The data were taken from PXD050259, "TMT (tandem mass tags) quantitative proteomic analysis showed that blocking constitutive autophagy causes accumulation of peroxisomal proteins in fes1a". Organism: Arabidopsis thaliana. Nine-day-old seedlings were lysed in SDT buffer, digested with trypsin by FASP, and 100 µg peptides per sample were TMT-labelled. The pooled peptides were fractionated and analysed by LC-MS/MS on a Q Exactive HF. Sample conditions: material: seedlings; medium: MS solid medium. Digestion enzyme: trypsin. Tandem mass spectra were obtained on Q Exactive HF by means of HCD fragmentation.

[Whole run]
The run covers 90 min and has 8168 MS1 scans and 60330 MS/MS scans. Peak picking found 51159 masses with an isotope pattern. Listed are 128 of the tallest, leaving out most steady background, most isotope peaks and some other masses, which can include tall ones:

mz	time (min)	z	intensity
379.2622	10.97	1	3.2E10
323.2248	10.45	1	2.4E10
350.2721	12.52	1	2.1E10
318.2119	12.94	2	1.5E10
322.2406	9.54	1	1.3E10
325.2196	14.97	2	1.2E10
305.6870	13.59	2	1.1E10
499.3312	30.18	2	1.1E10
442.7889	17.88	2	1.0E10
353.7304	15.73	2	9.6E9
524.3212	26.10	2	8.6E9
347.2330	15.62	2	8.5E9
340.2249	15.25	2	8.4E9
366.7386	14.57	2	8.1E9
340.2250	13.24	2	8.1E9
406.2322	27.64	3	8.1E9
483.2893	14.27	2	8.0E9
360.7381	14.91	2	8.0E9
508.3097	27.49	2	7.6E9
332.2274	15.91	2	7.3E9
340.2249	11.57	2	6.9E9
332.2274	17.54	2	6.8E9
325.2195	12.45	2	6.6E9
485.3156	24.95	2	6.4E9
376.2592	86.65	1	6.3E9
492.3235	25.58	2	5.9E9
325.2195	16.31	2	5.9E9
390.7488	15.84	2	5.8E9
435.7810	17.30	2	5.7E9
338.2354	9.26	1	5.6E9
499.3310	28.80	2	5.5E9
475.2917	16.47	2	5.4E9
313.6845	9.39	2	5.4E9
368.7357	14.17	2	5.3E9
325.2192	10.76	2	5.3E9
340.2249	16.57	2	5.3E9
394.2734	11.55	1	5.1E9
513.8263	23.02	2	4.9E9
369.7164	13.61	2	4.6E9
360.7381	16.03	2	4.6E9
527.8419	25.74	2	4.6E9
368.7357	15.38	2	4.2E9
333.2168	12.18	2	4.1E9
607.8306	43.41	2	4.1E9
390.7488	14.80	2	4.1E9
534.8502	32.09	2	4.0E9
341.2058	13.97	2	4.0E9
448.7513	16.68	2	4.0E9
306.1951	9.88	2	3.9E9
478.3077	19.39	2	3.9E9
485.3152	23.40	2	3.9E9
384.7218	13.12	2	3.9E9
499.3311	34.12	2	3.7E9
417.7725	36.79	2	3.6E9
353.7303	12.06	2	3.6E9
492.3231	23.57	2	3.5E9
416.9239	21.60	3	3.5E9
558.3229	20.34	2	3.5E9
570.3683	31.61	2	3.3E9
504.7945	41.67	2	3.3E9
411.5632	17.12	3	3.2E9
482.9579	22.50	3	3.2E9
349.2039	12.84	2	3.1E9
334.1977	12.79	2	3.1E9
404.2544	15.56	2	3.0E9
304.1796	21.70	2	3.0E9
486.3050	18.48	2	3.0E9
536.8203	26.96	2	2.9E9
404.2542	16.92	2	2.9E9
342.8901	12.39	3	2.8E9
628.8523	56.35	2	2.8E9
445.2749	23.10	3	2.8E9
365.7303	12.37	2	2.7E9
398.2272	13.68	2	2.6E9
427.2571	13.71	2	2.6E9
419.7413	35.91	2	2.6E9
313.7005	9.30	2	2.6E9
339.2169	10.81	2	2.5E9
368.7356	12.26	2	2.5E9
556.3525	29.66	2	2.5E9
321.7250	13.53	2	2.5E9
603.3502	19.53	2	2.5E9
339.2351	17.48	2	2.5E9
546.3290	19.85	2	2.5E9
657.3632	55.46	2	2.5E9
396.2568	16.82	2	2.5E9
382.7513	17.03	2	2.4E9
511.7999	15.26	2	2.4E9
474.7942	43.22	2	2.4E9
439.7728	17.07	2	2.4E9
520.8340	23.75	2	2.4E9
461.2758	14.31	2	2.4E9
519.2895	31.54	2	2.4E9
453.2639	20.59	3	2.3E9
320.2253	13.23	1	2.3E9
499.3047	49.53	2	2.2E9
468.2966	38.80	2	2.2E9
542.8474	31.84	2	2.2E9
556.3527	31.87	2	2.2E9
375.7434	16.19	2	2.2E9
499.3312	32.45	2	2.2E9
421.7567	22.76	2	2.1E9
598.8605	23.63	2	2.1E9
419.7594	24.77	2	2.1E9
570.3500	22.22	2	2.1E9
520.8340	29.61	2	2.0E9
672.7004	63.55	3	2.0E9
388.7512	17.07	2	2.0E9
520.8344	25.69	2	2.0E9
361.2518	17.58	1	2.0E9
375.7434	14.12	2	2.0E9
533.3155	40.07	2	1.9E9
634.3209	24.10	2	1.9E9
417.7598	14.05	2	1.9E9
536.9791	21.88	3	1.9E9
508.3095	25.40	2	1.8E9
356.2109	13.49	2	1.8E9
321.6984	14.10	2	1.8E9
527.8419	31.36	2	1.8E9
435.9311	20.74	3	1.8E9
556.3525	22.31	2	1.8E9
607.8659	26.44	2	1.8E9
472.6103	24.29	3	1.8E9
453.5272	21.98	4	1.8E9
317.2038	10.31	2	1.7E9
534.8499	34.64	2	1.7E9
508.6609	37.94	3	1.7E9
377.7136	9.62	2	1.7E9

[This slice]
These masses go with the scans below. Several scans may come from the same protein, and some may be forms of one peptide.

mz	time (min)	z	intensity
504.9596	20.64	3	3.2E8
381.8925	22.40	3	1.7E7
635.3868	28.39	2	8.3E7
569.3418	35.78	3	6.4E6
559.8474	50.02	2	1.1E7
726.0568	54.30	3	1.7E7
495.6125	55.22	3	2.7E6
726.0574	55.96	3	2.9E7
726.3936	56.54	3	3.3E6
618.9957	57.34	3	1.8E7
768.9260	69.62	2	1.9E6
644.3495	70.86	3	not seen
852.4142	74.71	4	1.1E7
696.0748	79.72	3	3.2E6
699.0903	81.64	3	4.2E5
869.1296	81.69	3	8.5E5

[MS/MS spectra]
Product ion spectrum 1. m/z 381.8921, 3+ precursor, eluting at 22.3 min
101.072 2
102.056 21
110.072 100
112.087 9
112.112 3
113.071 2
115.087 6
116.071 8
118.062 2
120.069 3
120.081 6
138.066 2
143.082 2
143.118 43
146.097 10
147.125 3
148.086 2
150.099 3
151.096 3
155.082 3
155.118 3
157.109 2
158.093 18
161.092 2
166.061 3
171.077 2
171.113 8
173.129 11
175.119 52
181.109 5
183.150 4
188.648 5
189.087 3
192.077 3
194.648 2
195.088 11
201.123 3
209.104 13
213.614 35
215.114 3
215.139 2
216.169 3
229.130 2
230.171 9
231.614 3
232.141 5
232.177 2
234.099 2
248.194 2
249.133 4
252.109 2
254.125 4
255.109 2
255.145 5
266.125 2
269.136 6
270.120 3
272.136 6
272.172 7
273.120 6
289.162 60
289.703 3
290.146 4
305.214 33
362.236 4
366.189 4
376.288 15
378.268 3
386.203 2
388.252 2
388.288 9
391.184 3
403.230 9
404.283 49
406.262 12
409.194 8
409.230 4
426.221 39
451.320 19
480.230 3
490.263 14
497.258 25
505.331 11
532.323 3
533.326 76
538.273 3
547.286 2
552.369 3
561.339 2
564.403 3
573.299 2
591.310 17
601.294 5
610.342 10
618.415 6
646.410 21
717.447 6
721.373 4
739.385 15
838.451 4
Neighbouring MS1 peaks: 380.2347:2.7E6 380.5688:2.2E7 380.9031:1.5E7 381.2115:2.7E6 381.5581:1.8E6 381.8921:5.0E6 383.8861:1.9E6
Matches:
  [+304.2071]-VELAHGGR with an M+1 precursor: 0.95
Annotation:
175.119  y1
232.141  y2
289.162  y3
426.221  y4
213.614  y4++
497.258  y5
249.133  y5++
610.342  y6
739.385  y7
404.283  b1
533.326  b2
646.410  b3
717.447  b4
157.109  y1-H2O
158.093  y1-NH3
215.114  y2-NH3
272.136  y3-NH3
409.194  y4-NH3
480.230  y5-NH3
721.373  y7-H2O
376.288  a1
505.331  a2
618.415  a3
181.109  AH-CO internal
195.088  HG internal
209.104  AH internal
252.109  HGG internal
266.125  AHG internal
102.056  Imm-E
110.072  Imm-H
112.087  Imm-R-NH3
305.214  cleaved tag

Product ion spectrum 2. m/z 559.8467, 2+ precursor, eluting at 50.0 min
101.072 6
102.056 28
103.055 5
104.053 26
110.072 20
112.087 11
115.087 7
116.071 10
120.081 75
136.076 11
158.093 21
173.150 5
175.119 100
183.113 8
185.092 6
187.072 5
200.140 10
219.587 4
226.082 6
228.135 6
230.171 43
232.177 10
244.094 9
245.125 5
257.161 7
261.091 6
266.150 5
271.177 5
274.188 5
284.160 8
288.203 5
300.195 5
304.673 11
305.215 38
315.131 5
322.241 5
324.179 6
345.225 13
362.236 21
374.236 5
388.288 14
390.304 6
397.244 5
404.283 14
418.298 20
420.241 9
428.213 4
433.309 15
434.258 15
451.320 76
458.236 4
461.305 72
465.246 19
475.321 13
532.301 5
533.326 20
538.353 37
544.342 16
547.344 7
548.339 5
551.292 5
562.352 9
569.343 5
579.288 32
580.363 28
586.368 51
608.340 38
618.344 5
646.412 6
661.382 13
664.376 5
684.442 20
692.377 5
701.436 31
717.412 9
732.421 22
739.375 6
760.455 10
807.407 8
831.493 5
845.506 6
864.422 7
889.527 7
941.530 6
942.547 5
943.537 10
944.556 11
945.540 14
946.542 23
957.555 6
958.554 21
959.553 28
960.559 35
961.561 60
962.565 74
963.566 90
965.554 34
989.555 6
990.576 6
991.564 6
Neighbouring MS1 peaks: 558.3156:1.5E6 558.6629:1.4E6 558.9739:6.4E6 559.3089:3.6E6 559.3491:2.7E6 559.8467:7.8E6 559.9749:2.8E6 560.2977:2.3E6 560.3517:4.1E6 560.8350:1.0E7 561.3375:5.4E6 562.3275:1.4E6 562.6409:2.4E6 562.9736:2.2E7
Matches:
  [+304.2071]-LDQALVR: 0.95
Annotation:
175.119  y1
274.188  y2
586.368  y5
418.298  b1
533.326  b2
661.382  b3
732.421  b4
845.506  b5
158.093  y1-NH3
257.161  y2-NH3
569.343  y5-NH3
390.304  a1
101.072  Imm-Q
112.087  Imm-R-NH3
305.215  cleaved tag

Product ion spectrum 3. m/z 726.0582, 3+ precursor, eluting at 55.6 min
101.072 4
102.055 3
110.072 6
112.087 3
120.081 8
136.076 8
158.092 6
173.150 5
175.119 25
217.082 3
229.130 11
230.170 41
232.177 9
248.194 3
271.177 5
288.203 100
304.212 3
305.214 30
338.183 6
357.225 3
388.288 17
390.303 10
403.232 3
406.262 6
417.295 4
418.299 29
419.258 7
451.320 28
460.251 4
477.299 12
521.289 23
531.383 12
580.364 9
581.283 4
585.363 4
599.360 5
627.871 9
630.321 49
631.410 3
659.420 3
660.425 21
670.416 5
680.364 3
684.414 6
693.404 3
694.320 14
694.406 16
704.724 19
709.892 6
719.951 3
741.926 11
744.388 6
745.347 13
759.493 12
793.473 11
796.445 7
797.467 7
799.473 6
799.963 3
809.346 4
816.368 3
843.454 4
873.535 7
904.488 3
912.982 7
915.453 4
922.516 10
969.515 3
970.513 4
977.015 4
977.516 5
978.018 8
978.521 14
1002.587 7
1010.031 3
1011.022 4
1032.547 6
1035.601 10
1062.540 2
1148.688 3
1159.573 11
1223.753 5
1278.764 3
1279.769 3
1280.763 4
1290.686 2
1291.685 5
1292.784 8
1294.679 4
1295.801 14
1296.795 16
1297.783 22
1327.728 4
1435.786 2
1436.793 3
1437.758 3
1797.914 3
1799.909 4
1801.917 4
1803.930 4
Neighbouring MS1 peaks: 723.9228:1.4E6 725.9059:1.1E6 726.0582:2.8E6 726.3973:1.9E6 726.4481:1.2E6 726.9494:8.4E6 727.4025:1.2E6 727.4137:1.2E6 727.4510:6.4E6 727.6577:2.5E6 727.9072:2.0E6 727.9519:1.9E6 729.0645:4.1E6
Matches:
  [+304.2071]-TDK[+304.2071]PFGIN[+0.9840]GSM[+15.9949]DLR: 0.99
Annotation:
175.119  y1
288.203  y2
403.232  y3
694.320  y6
809.346  y7
406.262  b1
521.289  b2
477.299  b3++
599.360  b5++
627.871  b6++
684.414  b7++
741.926  b8++
158.092  y1-NH3
271.177  y2-NH3
630.321  y6-CH4SO
745.347  y7-CH4SO
915.453  y9-CH4SO
1159.573  y11-CH4SO
704.724  prec-CH4SO+++
112.087  Imm-R-NH3
120.081  Imm-F
305.214  cleaved tag

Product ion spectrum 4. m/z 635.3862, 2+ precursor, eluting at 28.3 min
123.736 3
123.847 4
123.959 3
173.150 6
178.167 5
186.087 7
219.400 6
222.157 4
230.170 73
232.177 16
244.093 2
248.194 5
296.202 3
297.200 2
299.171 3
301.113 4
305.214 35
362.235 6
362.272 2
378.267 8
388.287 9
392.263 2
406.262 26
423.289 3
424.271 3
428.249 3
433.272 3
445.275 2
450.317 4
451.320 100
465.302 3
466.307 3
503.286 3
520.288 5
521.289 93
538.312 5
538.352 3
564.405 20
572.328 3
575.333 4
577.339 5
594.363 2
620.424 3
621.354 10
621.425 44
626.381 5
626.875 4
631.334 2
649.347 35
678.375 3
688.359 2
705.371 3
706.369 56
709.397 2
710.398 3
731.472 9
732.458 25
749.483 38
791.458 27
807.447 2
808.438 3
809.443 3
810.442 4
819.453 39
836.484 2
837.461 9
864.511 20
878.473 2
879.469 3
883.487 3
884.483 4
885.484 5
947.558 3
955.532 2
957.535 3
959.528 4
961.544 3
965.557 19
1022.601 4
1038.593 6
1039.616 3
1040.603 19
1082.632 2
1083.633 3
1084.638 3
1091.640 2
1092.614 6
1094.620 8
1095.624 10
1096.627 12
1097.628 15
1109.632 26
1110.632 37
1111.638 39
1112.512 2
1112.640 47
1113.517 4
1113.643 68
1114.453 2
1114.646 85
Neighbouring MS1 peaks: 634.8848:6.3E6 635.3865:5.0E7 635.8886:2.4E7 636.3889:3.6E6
Matches: not identified

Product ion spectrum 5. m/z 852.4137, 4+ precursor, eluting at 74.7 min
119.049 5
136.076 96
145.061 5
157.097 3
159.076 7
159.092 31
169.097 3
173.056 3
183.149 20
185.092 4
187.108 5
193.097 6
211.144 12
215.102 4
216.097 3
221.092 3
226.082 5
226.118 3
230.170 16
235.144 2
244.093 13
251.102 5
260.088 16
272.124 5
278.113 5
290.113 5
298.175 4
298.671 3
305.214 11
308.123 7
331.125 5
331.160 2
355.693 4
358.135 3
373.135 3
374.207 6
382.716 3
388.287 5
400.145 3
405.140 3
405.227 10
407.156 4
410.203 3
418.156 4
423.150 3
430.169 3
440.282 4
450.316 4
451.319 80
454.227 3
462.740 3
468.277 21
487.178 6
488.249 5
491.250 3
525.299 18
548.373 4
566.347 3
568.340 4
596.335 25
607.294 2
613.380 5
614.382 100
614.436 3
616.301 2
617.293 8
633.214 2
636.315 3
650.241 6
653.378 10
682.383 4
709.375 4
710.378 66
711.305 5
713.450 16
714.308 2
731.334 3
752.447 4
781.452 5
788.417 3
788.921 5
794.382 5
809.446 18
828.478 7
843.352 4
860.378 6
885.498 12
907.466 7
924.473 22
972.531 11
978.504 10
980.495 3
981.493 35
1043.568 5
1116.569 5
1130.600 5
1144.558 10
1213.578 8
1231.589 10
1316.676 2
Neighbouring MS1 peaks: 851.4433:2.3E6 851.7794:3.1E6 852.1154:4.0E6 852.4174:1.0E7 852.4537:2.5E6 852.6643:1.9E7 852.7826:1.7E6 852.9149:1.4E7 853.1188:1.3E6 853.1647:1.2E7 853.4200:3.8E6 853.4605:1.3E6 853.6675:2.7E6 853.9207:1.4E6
Matches:
  [+304.2071]-YGANVDGYSPIYNENEWSASGDVYK[+304.2071]: 0.99
Annotation:
451.319  y1
614.382  y2
713.450  y3
828.478  y4
885.498  y5
972.531  y6
1043.568  y7
1130.600  y8
1316.676  y9
1213.578  y18++
468.277  b1
525.299  b2
596.335  b3
710.378  b4
809.446  b5
924.473  b6
981.493  b7
1144.558  b8
1231.589  b9
440.282  a1
568.340  a3
682.383  a4
781.452  a5
1116.569  a8
145.061  SG internal
157.097  SP-CO internal
159.076  SA internal
173.056  DG internal
183.149  PI-CO internal
185.092  SP internal
187.108  VD-CO internal
193.097  GY-CO internal
211.144  PI internal
215.102  VD internal
216.097  ASG internal
221.092  GY internal
226.082  NE-H2O internal
244.093  NE internal
251.102  YS internal
260.088  SGD internal
272.124  VDG internal
278.113  YN internal
290.113  GYS-H2O internal
298.175  SPI internal
308.123  GYS internal
331.125  ASGD internal
358.135  NEN internal
373.135  ENE internal
374.207  PIY internal
407.156  YNE internal
423.150  DGYS internal
430.169  NEW internal
487.178  NENE internal
488.249  PIYN internal
617.293  PIYNE internal
731.334  PIYNEN internal
136.076  Imm-Y
159.092  Imm-W
305.214  cleaved tag
Another precursor seems to contribute: [+304.2071]-ESDTGLAPPSQWDLVSDK[+304.2071] (3+), giving y2 566.347, b3 636.315, y3 653.378, y4 752.447, b5 794.382, b6 907.466, b7 978.504

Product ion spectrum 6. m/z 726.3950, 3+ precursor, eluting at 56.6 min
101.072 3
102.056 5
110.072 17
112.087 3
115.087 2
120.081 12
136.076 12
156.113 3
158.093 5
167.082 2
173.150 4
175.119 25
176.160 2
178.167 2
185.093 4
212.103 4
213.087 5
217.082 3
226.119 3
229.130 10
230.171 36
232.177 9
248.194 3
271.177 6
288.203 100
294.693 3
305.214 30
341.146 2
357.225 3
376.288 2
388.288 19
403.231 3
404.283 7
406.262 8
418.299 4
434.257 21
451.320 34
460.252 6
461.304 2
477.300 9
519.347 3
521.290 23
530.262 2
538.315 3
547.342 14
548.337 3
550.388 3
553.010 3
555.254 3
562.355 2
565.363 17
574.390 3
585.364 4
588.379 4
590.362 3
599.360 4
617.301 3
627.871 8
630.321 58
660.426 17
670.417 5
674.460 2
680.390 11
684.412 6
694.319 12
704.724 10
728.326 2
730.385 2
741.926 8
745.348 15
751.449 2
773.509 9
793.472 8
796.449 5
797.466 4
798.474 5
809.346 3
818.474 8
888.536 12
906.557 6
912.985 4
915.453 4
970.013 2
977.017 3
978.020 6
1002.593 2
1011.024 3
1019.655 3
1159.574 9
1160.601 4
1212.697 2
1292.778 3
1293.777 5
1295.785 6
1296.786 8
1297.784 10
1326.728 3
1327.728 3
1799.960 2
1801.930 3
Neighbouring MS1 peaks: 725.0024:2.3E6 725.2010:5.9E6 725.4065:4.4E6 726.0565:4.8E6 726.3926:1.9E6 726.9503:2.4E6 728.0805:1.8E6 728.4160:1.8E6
Matches:
  [+304.2071]-TDK[+304.2071]PFGIN[+0.9840]GSM[+15.9949]DLR with an M+1 precursor: 0.90
Annotation:
175.119  y1
288.203  y2
403.231  y3
694.319  y6
809.346  y7
406.262  b1
521.290  b2
477.300  b3++
599.360  b5++
627.871  b6++
684.412  b7++
741.926  b8++
158.093  y1-NH3
271.177  y2-NH3
630.321  y6-CH4SO
745.348  y7-CH4SO
915.453  y9-CH4SO
555.254  y10-NH3++
1159.574  y11-CH4SO
704.724  prec-CH4SO+++
530.262  PFGIN[+0.9840] internal
112.087  Imm-R-NH3
120.081  Imm-F
305.214  cleaved tag

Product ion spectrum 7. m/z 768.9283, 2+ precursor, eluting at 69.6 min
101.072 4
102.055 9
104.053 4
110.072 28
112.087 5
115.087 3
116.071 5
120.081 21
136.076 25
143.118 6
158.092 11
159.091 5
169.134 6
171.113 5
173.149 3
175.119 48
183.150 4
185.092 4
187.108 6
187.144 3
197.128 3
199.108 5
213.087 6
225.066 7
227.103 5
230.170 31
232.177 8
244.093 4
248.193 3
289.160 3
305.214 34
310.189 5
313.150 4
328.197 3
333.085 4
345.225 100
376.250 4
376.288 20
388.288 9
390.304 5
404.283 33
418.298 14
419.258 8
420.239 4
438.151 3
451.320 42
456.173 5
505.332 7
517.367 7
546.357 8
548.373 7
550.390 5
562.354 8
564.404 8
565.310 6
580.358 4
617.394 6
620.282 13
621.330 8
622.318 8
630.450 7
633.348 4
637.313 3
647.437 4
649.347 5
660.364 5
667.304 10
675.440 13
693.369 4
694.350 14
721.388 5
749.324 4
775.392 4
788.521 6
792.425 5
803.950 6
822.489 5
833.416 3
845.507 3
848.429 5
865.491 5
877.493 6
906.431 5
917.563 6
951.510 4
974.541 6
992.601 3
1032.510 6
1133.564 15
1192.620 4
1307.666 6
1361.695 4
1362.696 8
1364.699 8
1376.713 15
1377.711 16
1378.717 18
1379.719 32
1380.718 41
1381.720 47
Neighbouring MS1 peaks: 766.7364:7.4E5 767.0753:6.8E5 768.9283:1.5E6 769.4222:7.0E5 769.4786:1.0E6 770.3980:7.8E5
Matches:
  [+304.2071]-VTGLLEC[+57.0215]DGIR: 0.90
Annotation:
175.119  y1
345.225  y3
620.282  y5
749.324  y6
1032.510  y9
1133.564  y10
404.283  b1
505.332  b2
562.354  b3
675.440  b4
788.521  b5
917.563  b6
1192.620  b8
158.092  y1-NH3
328.197  y3-NH3
376.288  a1
647.437  a4
333.085  C[+57.0215]DG internal
102.055  Imm-E
112.087  Imm-R-NH3
305.214  cleaved tag

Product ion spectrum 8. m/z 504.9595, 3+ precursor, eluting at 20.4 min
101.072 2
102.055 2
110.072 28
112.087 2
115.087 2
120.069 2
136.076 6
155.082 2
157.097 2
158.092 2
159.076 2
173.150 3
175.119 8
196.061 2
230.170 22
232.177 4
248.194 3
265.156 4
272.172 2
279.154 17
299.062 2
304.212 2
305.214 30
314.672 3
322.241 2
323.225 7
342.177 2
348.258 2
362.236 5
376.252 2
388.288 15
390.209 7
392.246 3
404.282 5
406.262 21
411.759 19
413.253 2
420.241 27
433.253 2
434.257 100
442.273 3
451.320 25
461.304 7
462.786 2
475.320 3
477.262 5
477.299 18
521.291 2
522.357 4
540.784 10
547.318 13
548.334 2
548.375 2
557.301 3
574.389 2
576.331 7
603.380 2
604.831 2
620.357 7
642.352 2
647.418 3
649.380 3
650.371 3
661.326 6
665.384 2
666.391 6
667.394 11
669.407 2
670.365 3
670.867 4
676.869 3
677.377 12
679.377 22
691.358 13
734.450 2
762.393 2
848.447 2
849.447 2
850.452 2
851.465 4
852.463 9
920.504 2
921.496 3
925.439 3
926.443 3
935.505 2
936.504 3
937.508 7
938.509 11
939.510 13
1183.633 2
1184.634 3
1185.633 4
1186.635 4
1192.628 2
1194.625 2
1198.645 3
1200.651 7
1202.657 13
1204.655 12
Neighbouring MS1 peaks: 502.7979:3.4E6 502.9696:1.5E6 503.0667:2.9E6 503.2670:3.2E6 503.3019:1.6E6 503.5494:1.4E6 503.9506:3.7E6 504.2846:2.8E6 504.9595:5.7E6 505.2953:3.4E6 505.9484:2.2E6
Matches:
  [+304.2071]-DGVDASGRK[+304.2071]: 0.99
Annotation:
451.320  y1
304.212  y2++
411.759  y5++
547.318  y8++
420.241  b1
477.262  b2
576.331  b3
691.358  b4
762.393  b5
647.418  y3-NH3
734.450  y4-NH3
920.504  y6-NH3
392.246  a1
548.334  a3
112.087  Imm-R-NH3
305.214  cleaved tag

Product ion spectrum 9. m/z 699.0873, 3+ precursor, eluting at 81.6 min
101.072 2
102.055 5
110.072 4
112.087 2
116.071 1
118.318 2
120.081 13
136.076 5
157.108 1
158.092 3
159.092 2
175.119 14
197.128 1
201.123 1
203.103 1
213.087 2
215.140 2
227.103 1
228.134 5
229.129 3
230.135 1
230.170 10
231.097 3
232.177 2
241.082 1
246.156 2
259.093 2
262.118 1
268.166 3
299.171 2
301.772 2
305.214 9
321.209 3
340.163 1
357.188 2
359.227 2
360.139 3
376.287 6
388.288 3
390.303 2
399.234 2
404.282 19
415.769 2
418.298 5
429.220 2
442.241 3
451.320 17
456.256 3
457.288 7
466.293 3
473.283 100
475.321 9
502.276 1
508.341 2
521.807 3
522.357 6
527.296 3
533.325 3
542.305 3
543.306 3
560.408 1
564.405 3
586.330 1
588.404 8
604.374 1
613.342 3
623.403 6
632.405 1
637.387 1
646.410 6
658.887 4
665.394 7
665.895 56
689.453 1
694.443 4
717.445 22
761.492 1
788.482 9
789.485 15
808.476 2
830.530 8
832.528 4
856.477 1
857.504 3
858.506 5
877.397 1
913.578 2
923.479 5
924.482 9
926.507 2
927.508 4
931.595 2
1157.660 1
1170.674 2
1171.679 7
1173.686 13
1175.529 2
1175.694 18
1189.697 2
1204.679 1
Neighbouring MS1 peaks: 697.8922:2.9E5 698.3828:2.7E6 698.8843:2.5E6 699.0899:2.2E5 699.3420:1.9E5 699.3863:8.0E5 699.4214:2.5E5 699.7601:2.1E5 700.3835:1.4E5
Matches:
  [+304.2071]-EVIALTEEVLATAK[+304.2071]: 0.85
Annotation:
451.320  y1
522.357  y2
623.403  y3
694.443  y4
533.325  b2
646.410  b3
717.445  b4
830.530  b5
689.453  a4
102.055  Imm-E
305.214  cleaved tag

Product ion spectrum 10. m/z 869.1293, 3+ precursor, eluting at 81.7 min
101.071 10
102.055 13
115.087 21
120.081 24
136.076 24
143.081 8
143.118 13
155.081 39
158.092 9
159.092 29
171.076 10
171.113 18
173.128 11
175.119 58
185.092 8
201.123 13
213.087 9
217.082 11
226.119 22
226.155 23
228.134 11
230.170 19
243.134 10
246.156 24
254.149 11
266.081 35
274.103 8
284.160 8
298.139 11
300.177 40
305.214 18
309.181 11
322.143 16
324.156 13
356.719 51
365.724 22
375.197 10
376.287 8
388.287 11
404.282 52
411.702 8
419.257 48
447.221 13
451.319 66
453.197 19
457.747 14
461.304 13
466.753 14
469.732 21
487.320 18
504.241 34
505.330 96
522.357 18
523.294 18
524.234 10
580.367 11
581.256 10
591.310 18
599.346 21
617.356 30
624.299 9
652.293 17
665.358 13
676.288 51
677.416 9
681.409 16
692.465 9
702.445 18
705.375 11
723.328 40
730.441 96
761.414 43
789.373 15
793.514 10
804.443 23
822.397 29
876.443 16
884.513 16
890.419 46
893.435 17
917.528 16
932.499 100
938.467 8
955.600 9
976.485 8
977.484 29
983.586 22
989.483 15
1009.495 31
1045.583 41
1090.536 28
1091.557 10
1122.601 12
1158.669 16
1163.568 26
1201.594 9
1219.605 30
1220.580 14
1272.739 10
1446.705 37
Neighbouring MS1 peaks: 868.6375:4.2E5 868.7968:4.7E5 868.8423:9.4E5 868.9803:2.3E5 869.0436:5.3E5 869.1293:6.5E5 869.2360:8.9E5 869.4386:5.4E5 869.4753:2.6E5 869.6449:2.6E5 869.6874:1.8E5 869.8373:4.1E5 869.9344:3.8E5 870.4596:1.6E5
Matches:
  [+304.2071]-NPTLSDLIGGIETVTLGDEEAR with an M+1 precursor: 0.99
Annotation:
175.119  y1
246.156  y2
375.197  y3
504.241  y4
676.288  y6
789.373  y7
890.419  y8
989.483  y9
1090.536  y10
1446.705  y14
419.257  b1
617.356  b3
730.441  b4
932.499  b6
1045.583  b7
1158.669  b8
158.092  y1-NH3
599.346  b3-H2O
702.445  a4
228.134  IGG internal
102.055  Imm-E
305.214  cleaved tag

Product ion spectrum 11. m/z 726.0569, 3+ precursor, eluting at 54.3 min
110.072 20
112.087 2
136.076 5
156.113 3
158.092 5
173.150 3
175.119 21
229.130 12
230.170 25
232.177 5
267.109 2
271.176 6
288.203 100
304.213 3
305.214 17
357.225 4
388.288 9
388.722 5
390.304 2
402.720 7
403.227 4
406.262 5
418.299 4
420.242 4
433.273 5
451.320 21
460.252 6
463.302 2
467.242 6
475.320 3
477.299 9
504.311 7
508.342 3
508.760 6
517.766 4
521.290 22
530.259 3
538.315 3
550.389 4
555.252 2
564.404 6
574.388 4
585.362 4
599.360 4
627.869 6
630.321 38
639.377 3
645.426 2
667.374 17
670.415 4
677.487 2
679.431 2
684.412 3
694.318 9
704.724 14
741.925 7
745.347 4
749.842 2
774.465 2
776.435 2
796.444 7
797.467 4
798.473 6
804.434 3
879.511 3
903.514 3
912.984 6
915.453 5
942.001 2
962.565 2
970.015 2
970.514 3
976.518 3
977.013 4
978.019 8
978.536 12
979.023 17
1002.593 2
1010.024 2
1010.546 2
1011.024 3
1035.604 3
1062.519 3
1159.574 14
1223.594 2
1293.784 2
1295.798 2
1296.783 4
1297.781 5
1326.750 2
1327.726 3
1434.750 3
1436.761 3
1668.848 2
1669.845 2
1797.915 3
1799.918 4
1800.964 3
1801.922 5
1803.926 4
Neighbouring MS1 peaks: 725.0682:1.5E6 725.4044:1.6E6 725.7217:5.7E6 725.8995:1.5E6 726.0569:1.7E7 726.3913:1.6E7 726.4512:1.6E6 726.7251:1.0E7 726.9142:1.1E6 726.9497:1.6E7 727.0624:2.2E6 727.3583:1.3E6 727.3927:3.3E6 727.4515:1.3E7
The same precursor as scan 3. Shared peaks include that scan's b5++, b6++, b7++, b8++, y1, y2, y3 and y6.
Matches:
  [+304.2071]-TDK[+304.2071]PFGIN[+0.9840]GSM[+15.9949]DLR: 0.98
Annotation:
175.119  y1
288.203  y2
403.227  y3
694.318  y6
406.262  b1
521.290  b2
477.299  b3++
599.360  b5++
627.869  b6++
684.412  b7++
741.925  b8++
158.092  y1-NH3
271.176  y2-NH3
630.321  y6-CH4SO
745.347  y7-CH4SO
915.453  y9-CH4SO
1062.519  y10-CH4SO
555.252  y10-NH3++
1159.574  y11-CH4SO
704.724  prec-CH4SO+++
530.259  PFGIN[+0.9840] internal
112.087  Imm-R-NH3
305.214  cleaved tag

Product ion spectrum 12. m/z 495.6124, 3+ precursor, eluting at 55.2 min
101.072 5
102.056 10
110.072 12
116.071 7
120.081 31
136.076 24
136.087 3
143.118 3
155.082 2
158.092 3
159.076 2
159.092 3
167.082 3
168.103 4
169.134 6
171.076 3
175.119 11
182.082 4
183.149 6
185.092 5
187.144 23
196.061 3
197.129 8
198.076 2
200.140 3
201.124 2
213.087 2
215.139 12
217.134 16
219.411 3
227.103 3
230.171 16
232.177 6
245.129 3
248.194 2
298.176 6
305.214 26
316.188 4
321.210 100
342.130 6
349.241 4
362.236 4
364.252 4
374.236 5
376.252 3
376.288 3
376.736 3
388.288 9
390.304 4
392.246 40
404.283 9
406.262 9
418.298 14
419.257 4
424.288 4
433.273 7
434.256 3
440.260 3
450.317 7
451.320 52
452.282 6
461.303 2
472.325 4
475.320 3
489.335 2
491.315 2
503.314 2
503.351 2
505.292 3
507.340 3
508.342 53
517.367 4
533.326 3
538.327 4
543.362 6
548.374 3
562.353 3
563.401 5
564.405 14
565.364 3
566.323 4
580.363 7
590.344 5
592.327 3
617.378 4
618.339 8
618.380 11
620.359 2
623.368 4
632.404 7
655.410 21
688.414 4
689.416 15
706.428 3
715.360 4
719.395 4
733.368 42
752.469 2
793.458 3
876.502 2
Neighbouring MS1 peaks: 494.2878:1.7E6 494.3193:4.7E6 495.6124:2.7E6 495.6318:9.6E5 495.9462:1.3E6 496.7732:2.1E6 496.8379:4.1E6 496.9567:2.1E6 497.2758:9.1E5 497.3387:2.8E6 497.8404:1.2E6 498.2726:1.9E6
Matches:
  [+304.2071]-SPEDPFGK[+304.2071]: 0.99
Annotation:
451.320  y1
508.342  y2
655.410  y3
752.469  y4
376.736  y4++
392.246  b1
618.339  b3
733.368  b4
491.315  y2-NH3
715.360  b4-H2O
364.252  a1
461.303  a2
590.344  a3
342.130  PED internal
102.056  Imm-E
120.081  Imm-F
305.214  cleaved tag

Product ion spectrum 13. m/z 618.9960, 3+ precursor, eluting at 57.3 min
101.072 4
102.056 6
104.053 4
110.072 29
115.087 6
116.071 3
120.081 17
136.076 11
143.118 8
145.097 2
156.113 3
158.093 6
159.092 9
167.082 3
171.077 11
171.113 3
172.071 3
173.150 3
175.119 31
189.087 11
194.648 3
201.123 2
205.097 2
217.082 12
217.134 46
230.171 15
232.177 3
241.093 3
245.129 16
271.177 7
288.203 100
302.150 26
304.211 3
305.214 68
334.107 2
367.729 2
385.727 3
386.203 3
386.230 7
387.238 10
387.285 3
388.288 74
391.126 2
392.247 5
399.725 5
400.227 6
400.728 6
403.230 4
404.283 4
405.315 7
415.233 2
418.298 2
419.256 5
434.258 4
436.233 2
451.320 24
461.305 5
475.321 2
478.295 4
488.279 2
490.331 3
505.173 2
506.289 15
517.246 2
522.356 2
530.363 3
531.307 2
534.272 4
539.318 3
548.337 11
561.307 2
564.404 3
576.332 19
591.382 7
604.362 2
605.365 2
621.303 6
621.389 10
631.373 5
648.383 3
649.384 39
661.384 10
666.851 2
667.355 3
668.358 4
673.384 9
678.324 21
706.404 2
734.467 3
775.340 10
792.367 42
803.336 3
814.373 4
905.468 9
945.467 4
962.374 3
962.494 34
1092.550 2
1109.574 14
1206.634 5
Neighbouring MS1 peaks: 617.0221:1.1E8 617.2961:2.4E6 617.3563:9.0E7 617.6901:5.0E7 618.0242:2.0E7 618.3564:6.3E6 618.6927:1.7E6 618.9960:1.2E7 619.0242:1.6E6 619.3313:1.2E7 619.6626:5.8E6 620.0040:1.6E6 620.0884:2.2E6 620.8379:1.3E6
Against scan 11, the neutral mass is about 321.18 Da lighter. The peaks in common include that scan's y1, y2 and y3.
Matches:
  TDK[+304.2071]PFGINGSMDLR: 0.99
Annotation:
175.119  y1
288.203  y2
403.230  y3
534.272  y4
621.303  y5
678.324  y6
792.367  y7
217.082  b2
649.384  b3
158.093  y1-NH3
271.177  y2-NH3
386.203  y3-NH3
517.246  y4-NH3
302.150  y5-H2O++
775.340  y7-NH3
631.373  b3-H2O
189.087  a2
621.389  a3
334.107  SMD internal
391.126  GSMD internal
415.233  PFGI internal
104.053  Imm-M
120.081  Imm-F
305.214  cleaved tag

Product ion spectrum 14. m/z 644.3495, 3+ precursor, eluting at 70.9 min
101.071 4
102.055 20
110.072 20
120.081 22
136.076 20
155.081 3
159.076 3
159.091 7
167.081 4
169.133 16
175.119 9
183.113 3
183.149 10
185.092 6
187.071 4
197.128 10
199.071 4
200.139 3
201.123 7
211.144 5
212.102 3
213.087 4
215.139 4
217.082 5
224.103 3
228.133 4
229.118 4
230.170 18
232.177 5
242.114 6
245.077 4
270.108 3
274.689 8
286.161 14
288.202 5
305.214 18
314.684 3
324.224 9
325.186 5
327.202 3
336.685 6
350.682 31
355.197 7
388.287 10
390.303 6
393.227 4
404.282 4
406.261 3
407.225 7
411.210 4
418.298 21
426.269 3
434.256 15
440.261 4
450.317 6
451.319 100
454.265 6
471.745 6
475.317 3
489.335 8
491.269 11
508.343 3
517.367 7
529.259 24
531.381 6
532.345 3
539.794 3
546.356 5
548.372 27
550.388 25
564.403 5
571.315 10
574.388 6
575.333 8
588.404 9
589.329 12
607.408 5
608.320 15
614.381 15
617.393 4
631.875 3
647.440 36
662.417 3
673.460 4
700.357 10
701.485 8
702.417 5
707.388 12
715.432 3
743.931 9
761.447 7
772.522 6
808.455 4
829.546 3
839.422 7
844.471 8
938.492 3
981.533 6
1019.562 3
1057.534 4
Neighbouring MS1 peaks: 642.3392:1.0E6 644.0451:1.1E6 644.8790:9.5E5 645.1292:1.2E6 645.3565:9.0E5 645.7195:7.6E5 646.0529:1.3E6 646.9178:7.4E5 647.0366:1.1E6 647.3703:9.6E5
Matches:
  [+304.2071]-EHEIEDIFYK[+304.2071]: 0.99
Annotation:
451.319  y1
614.381  y2
761.447  y3
434.256  b1
571.315  b2
286.161  b2++
700.357  b3
350.682  b3++
407.225  b4++
471.745  b5++
529.259  b6++
406.261  a1
102.055  Imm-E
110.072  Imm-H
120.081  Imm-F
136.076  Imm-Y
305.214  cleaved tag

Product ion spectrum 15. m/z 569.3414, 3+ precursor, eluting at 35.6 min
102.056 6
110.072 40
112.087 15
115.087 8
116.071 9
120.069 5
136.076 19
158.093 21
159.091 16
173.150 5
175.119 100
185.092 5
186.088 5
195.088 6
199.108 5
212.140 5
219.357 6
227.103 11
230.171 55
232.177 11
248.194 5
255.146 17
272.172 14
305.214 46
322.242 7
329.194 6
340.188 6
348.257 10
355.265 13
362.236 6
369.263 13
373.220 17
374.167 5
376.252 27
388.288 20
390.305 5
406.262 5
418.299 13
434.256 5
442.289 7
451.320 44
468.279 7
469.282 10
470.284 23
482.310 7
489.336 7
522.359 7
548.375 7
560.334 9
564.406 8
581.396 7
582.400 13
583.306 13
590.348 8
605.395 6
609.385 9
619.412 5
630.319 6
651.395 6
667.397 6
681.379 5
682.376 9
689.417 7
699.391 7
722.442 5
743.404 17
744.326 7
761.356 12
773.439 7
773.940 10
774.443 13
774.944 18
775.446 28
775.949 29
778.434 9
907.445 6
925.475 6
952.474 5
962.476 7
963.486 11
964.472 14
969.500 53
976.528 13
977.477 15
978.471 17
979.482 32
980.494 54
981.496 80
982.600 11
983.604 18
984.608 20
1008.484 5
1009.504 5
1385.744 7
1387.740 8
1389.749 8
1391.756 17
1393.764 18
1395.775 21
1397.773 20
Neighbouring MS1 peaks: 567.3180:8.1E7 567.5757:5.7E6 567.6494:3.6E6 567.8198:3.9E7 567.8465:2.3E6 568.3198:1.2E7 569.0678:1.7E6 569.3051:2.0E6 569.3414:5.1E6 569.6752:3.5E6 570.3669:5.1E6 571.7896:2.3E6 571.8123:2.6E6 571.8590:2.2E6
Matches:
  [+304.2071]-K[+304.2071]PELAGETPR: 0.99
Annotation:
175.119  y1
272.172  y2
373.220  y3
630.319  y6
743.404  y7
969.500  y9
369.263  b1++
482.310  b3++
667.397  b7++
158.093  y1-NH3
255.146  y2-NH3
952.474  y9-NH3
102.056  Imm-E
112.087  Imm-R-NH3
305.214  cleaved tag

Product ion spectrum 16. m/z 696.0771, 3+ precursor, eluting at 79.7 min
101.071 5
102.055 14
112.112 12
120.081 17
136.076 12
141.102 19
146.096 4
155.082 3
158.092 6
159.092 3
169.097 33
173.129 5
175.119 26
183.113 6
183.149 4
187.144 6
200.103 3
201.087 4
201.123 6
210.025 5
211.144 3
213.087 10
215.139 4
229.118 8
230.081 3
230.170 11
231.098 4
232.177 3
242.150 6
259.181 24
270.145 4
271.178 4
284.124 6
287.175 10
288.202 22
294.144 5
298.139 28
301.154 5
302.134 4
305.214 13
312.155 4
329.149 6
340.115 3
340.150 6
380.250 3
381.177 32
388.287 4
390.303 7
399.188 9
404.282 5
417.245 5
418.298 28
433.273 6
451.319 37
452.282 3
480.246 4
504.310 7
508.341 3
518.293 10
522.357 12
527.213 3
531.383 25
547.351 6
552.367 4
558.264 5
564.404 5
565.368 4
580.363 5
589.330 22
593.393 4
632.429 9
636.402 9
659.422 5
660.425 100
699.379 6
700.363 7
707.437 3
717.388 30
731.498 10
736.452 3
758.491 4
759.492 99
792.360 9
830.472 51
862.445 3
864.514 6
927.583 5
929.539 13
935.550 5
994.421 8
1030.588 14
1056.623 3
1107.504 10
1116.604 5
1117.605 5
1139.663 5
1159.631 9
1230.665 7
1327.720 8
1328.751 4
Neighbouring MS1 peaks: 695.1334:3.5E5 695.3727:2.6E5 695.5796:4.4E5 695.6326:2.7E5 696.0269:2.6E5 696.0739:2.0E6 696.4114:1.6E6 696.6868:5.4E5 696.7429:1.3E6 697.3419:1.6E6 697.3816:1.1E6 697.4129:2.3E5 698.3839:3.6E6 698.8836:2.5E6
Matches:
  [+304.2071]-LLEVPAETVIQATELR: 0.99
Annotation:
175.119  y1
288.202  y2
417.245  y3
518.293  y4
589.330  y5
717.388  y6
830.472  y7
929.539  y8
1030.588  y9
1159.631  y10
1230.665  y11
1327.720  y12
418.298  b1
531.383  b2
660.425  b3
759.492  b4
927.583  b6
1056.623  b7
158.092  y1-NH3
271.178  y2-NH3
699.379  y6-H2O
700.363  y6-NH3
1139.663  b8-H2O
390.303  a1
632.429  a3
731.498  a4
141.102  PA-CO internal
169.097  PA internal
173.129  TV-CO internal
183.113  TV-H2O internal
200.103  QA internal
201.087  AE internal
201.123  TV internal
213.087  ET-H2O internal
229.118  EV internal
231.098  ET internal
242.150  IQ internal
284.124  AET-H2O internal
298.139  PAE internal
302.134  AET internal
399.188  PAET internal
101.071  Imm-Q
102.055  Imm-E
305.214  cleaved tag

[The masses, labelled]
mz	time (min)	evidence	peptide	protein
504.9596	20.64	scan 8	[+304.2071]-DGVDASGRK[+304.2071]	PSBR
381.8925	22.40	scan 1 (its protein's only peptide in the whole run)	[+304.2071]-VELAHGGR with an M+1 precursor	SR34A (or a close relative) (rests on one peptide)
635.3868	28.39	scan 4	unassigned	-
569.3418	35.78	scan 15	[+304.2071]-K[+304.2071]PELAGETPR	MIND1
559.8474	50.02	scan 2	[+304.2071]-LDQALVR	MIND1
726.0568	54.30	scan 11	[+304.2071]-TDK[+304.2071]PFGIN[+0.9840]GSM[+15.9949]DLR	PSBR
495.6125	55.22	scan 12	[+304.2071]-SPEDPFGK[+304.2071]	Uncharacterized protein At2g02570 (O64719)
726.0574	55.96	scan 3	[+304.2071]-TDK[+304.2071]PFGIN[+0.9840]GSM[+15.9949]DLR	PSBR
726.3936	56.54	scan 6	[+304.2071]-TDK[+304.2071]PFGIN[+0.9840]GSM[+15.9949]DLR with an M+1 precursor	PSBR
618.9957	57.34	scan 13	TDK[+304.2071]PFGINGSMDLR	PSBR
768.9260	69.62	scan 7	[+304.2071]-VTGLLEC[+57.0215]DGIR	MIND1
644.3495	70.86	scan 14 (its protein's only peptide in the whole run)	[+304.2071]-EHEIEDIFYK[+304.2071]	SR34A (rests on one peptide)
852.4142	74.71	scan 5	[+304.2071]-YGANVDGYSPIYNENEWSASGDVYK[+304.2071]	PSBR
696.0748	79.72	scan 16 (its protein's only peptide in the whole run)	[+304.2071]-LLEVPAETVIQATELR	AP-5 complex subunit beta-like protein (Q9LT22) (rests on one peptide)
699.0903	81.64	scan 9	[+304.2071]-EVIALTEEVLATAK[+304.2071]	Uncharacterized protein At2g02570 (O64719)
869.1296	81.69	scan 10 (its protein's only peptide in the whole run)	[+304.2071]-NPTLSDLIGGIETVTLGDEEAR with an M+1 precursor	hypothetical protein (A0A7G2DZT1) (rests on one peptide)

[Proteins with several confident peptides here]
- Scans 1 and 14: 2 peptides of Serine/arginine-rich splicing factor SR34A (SR34A, A2RVS6). These scans cover residues 20-29 and 77-84 of its 300 residues. 1 of the peptides could also come from a close relative.
- Scans 2, 7 and 15: 3 peptides of Septum site-determining protein minD homolog, chloroplastic (MIND1, Q9MBA2). These scans cover residues 50-59, 126-132 and 217-227 of its 326 residues.
- Scans 3, 5, 6, 8, 11 and 13: 3 peptides of Photosystem II 10 kDa polypeptide, chloroplastic (PSBR, P27202). These scans cover residues 49-71 and 84-108 of its 140 residues.
- Scans 9 and 12: 2 peptides of Uncharacterized protein At2g02570 (At2g02570, O64719). These scans cover residues 65-78 and 277-284 of its 316 residues.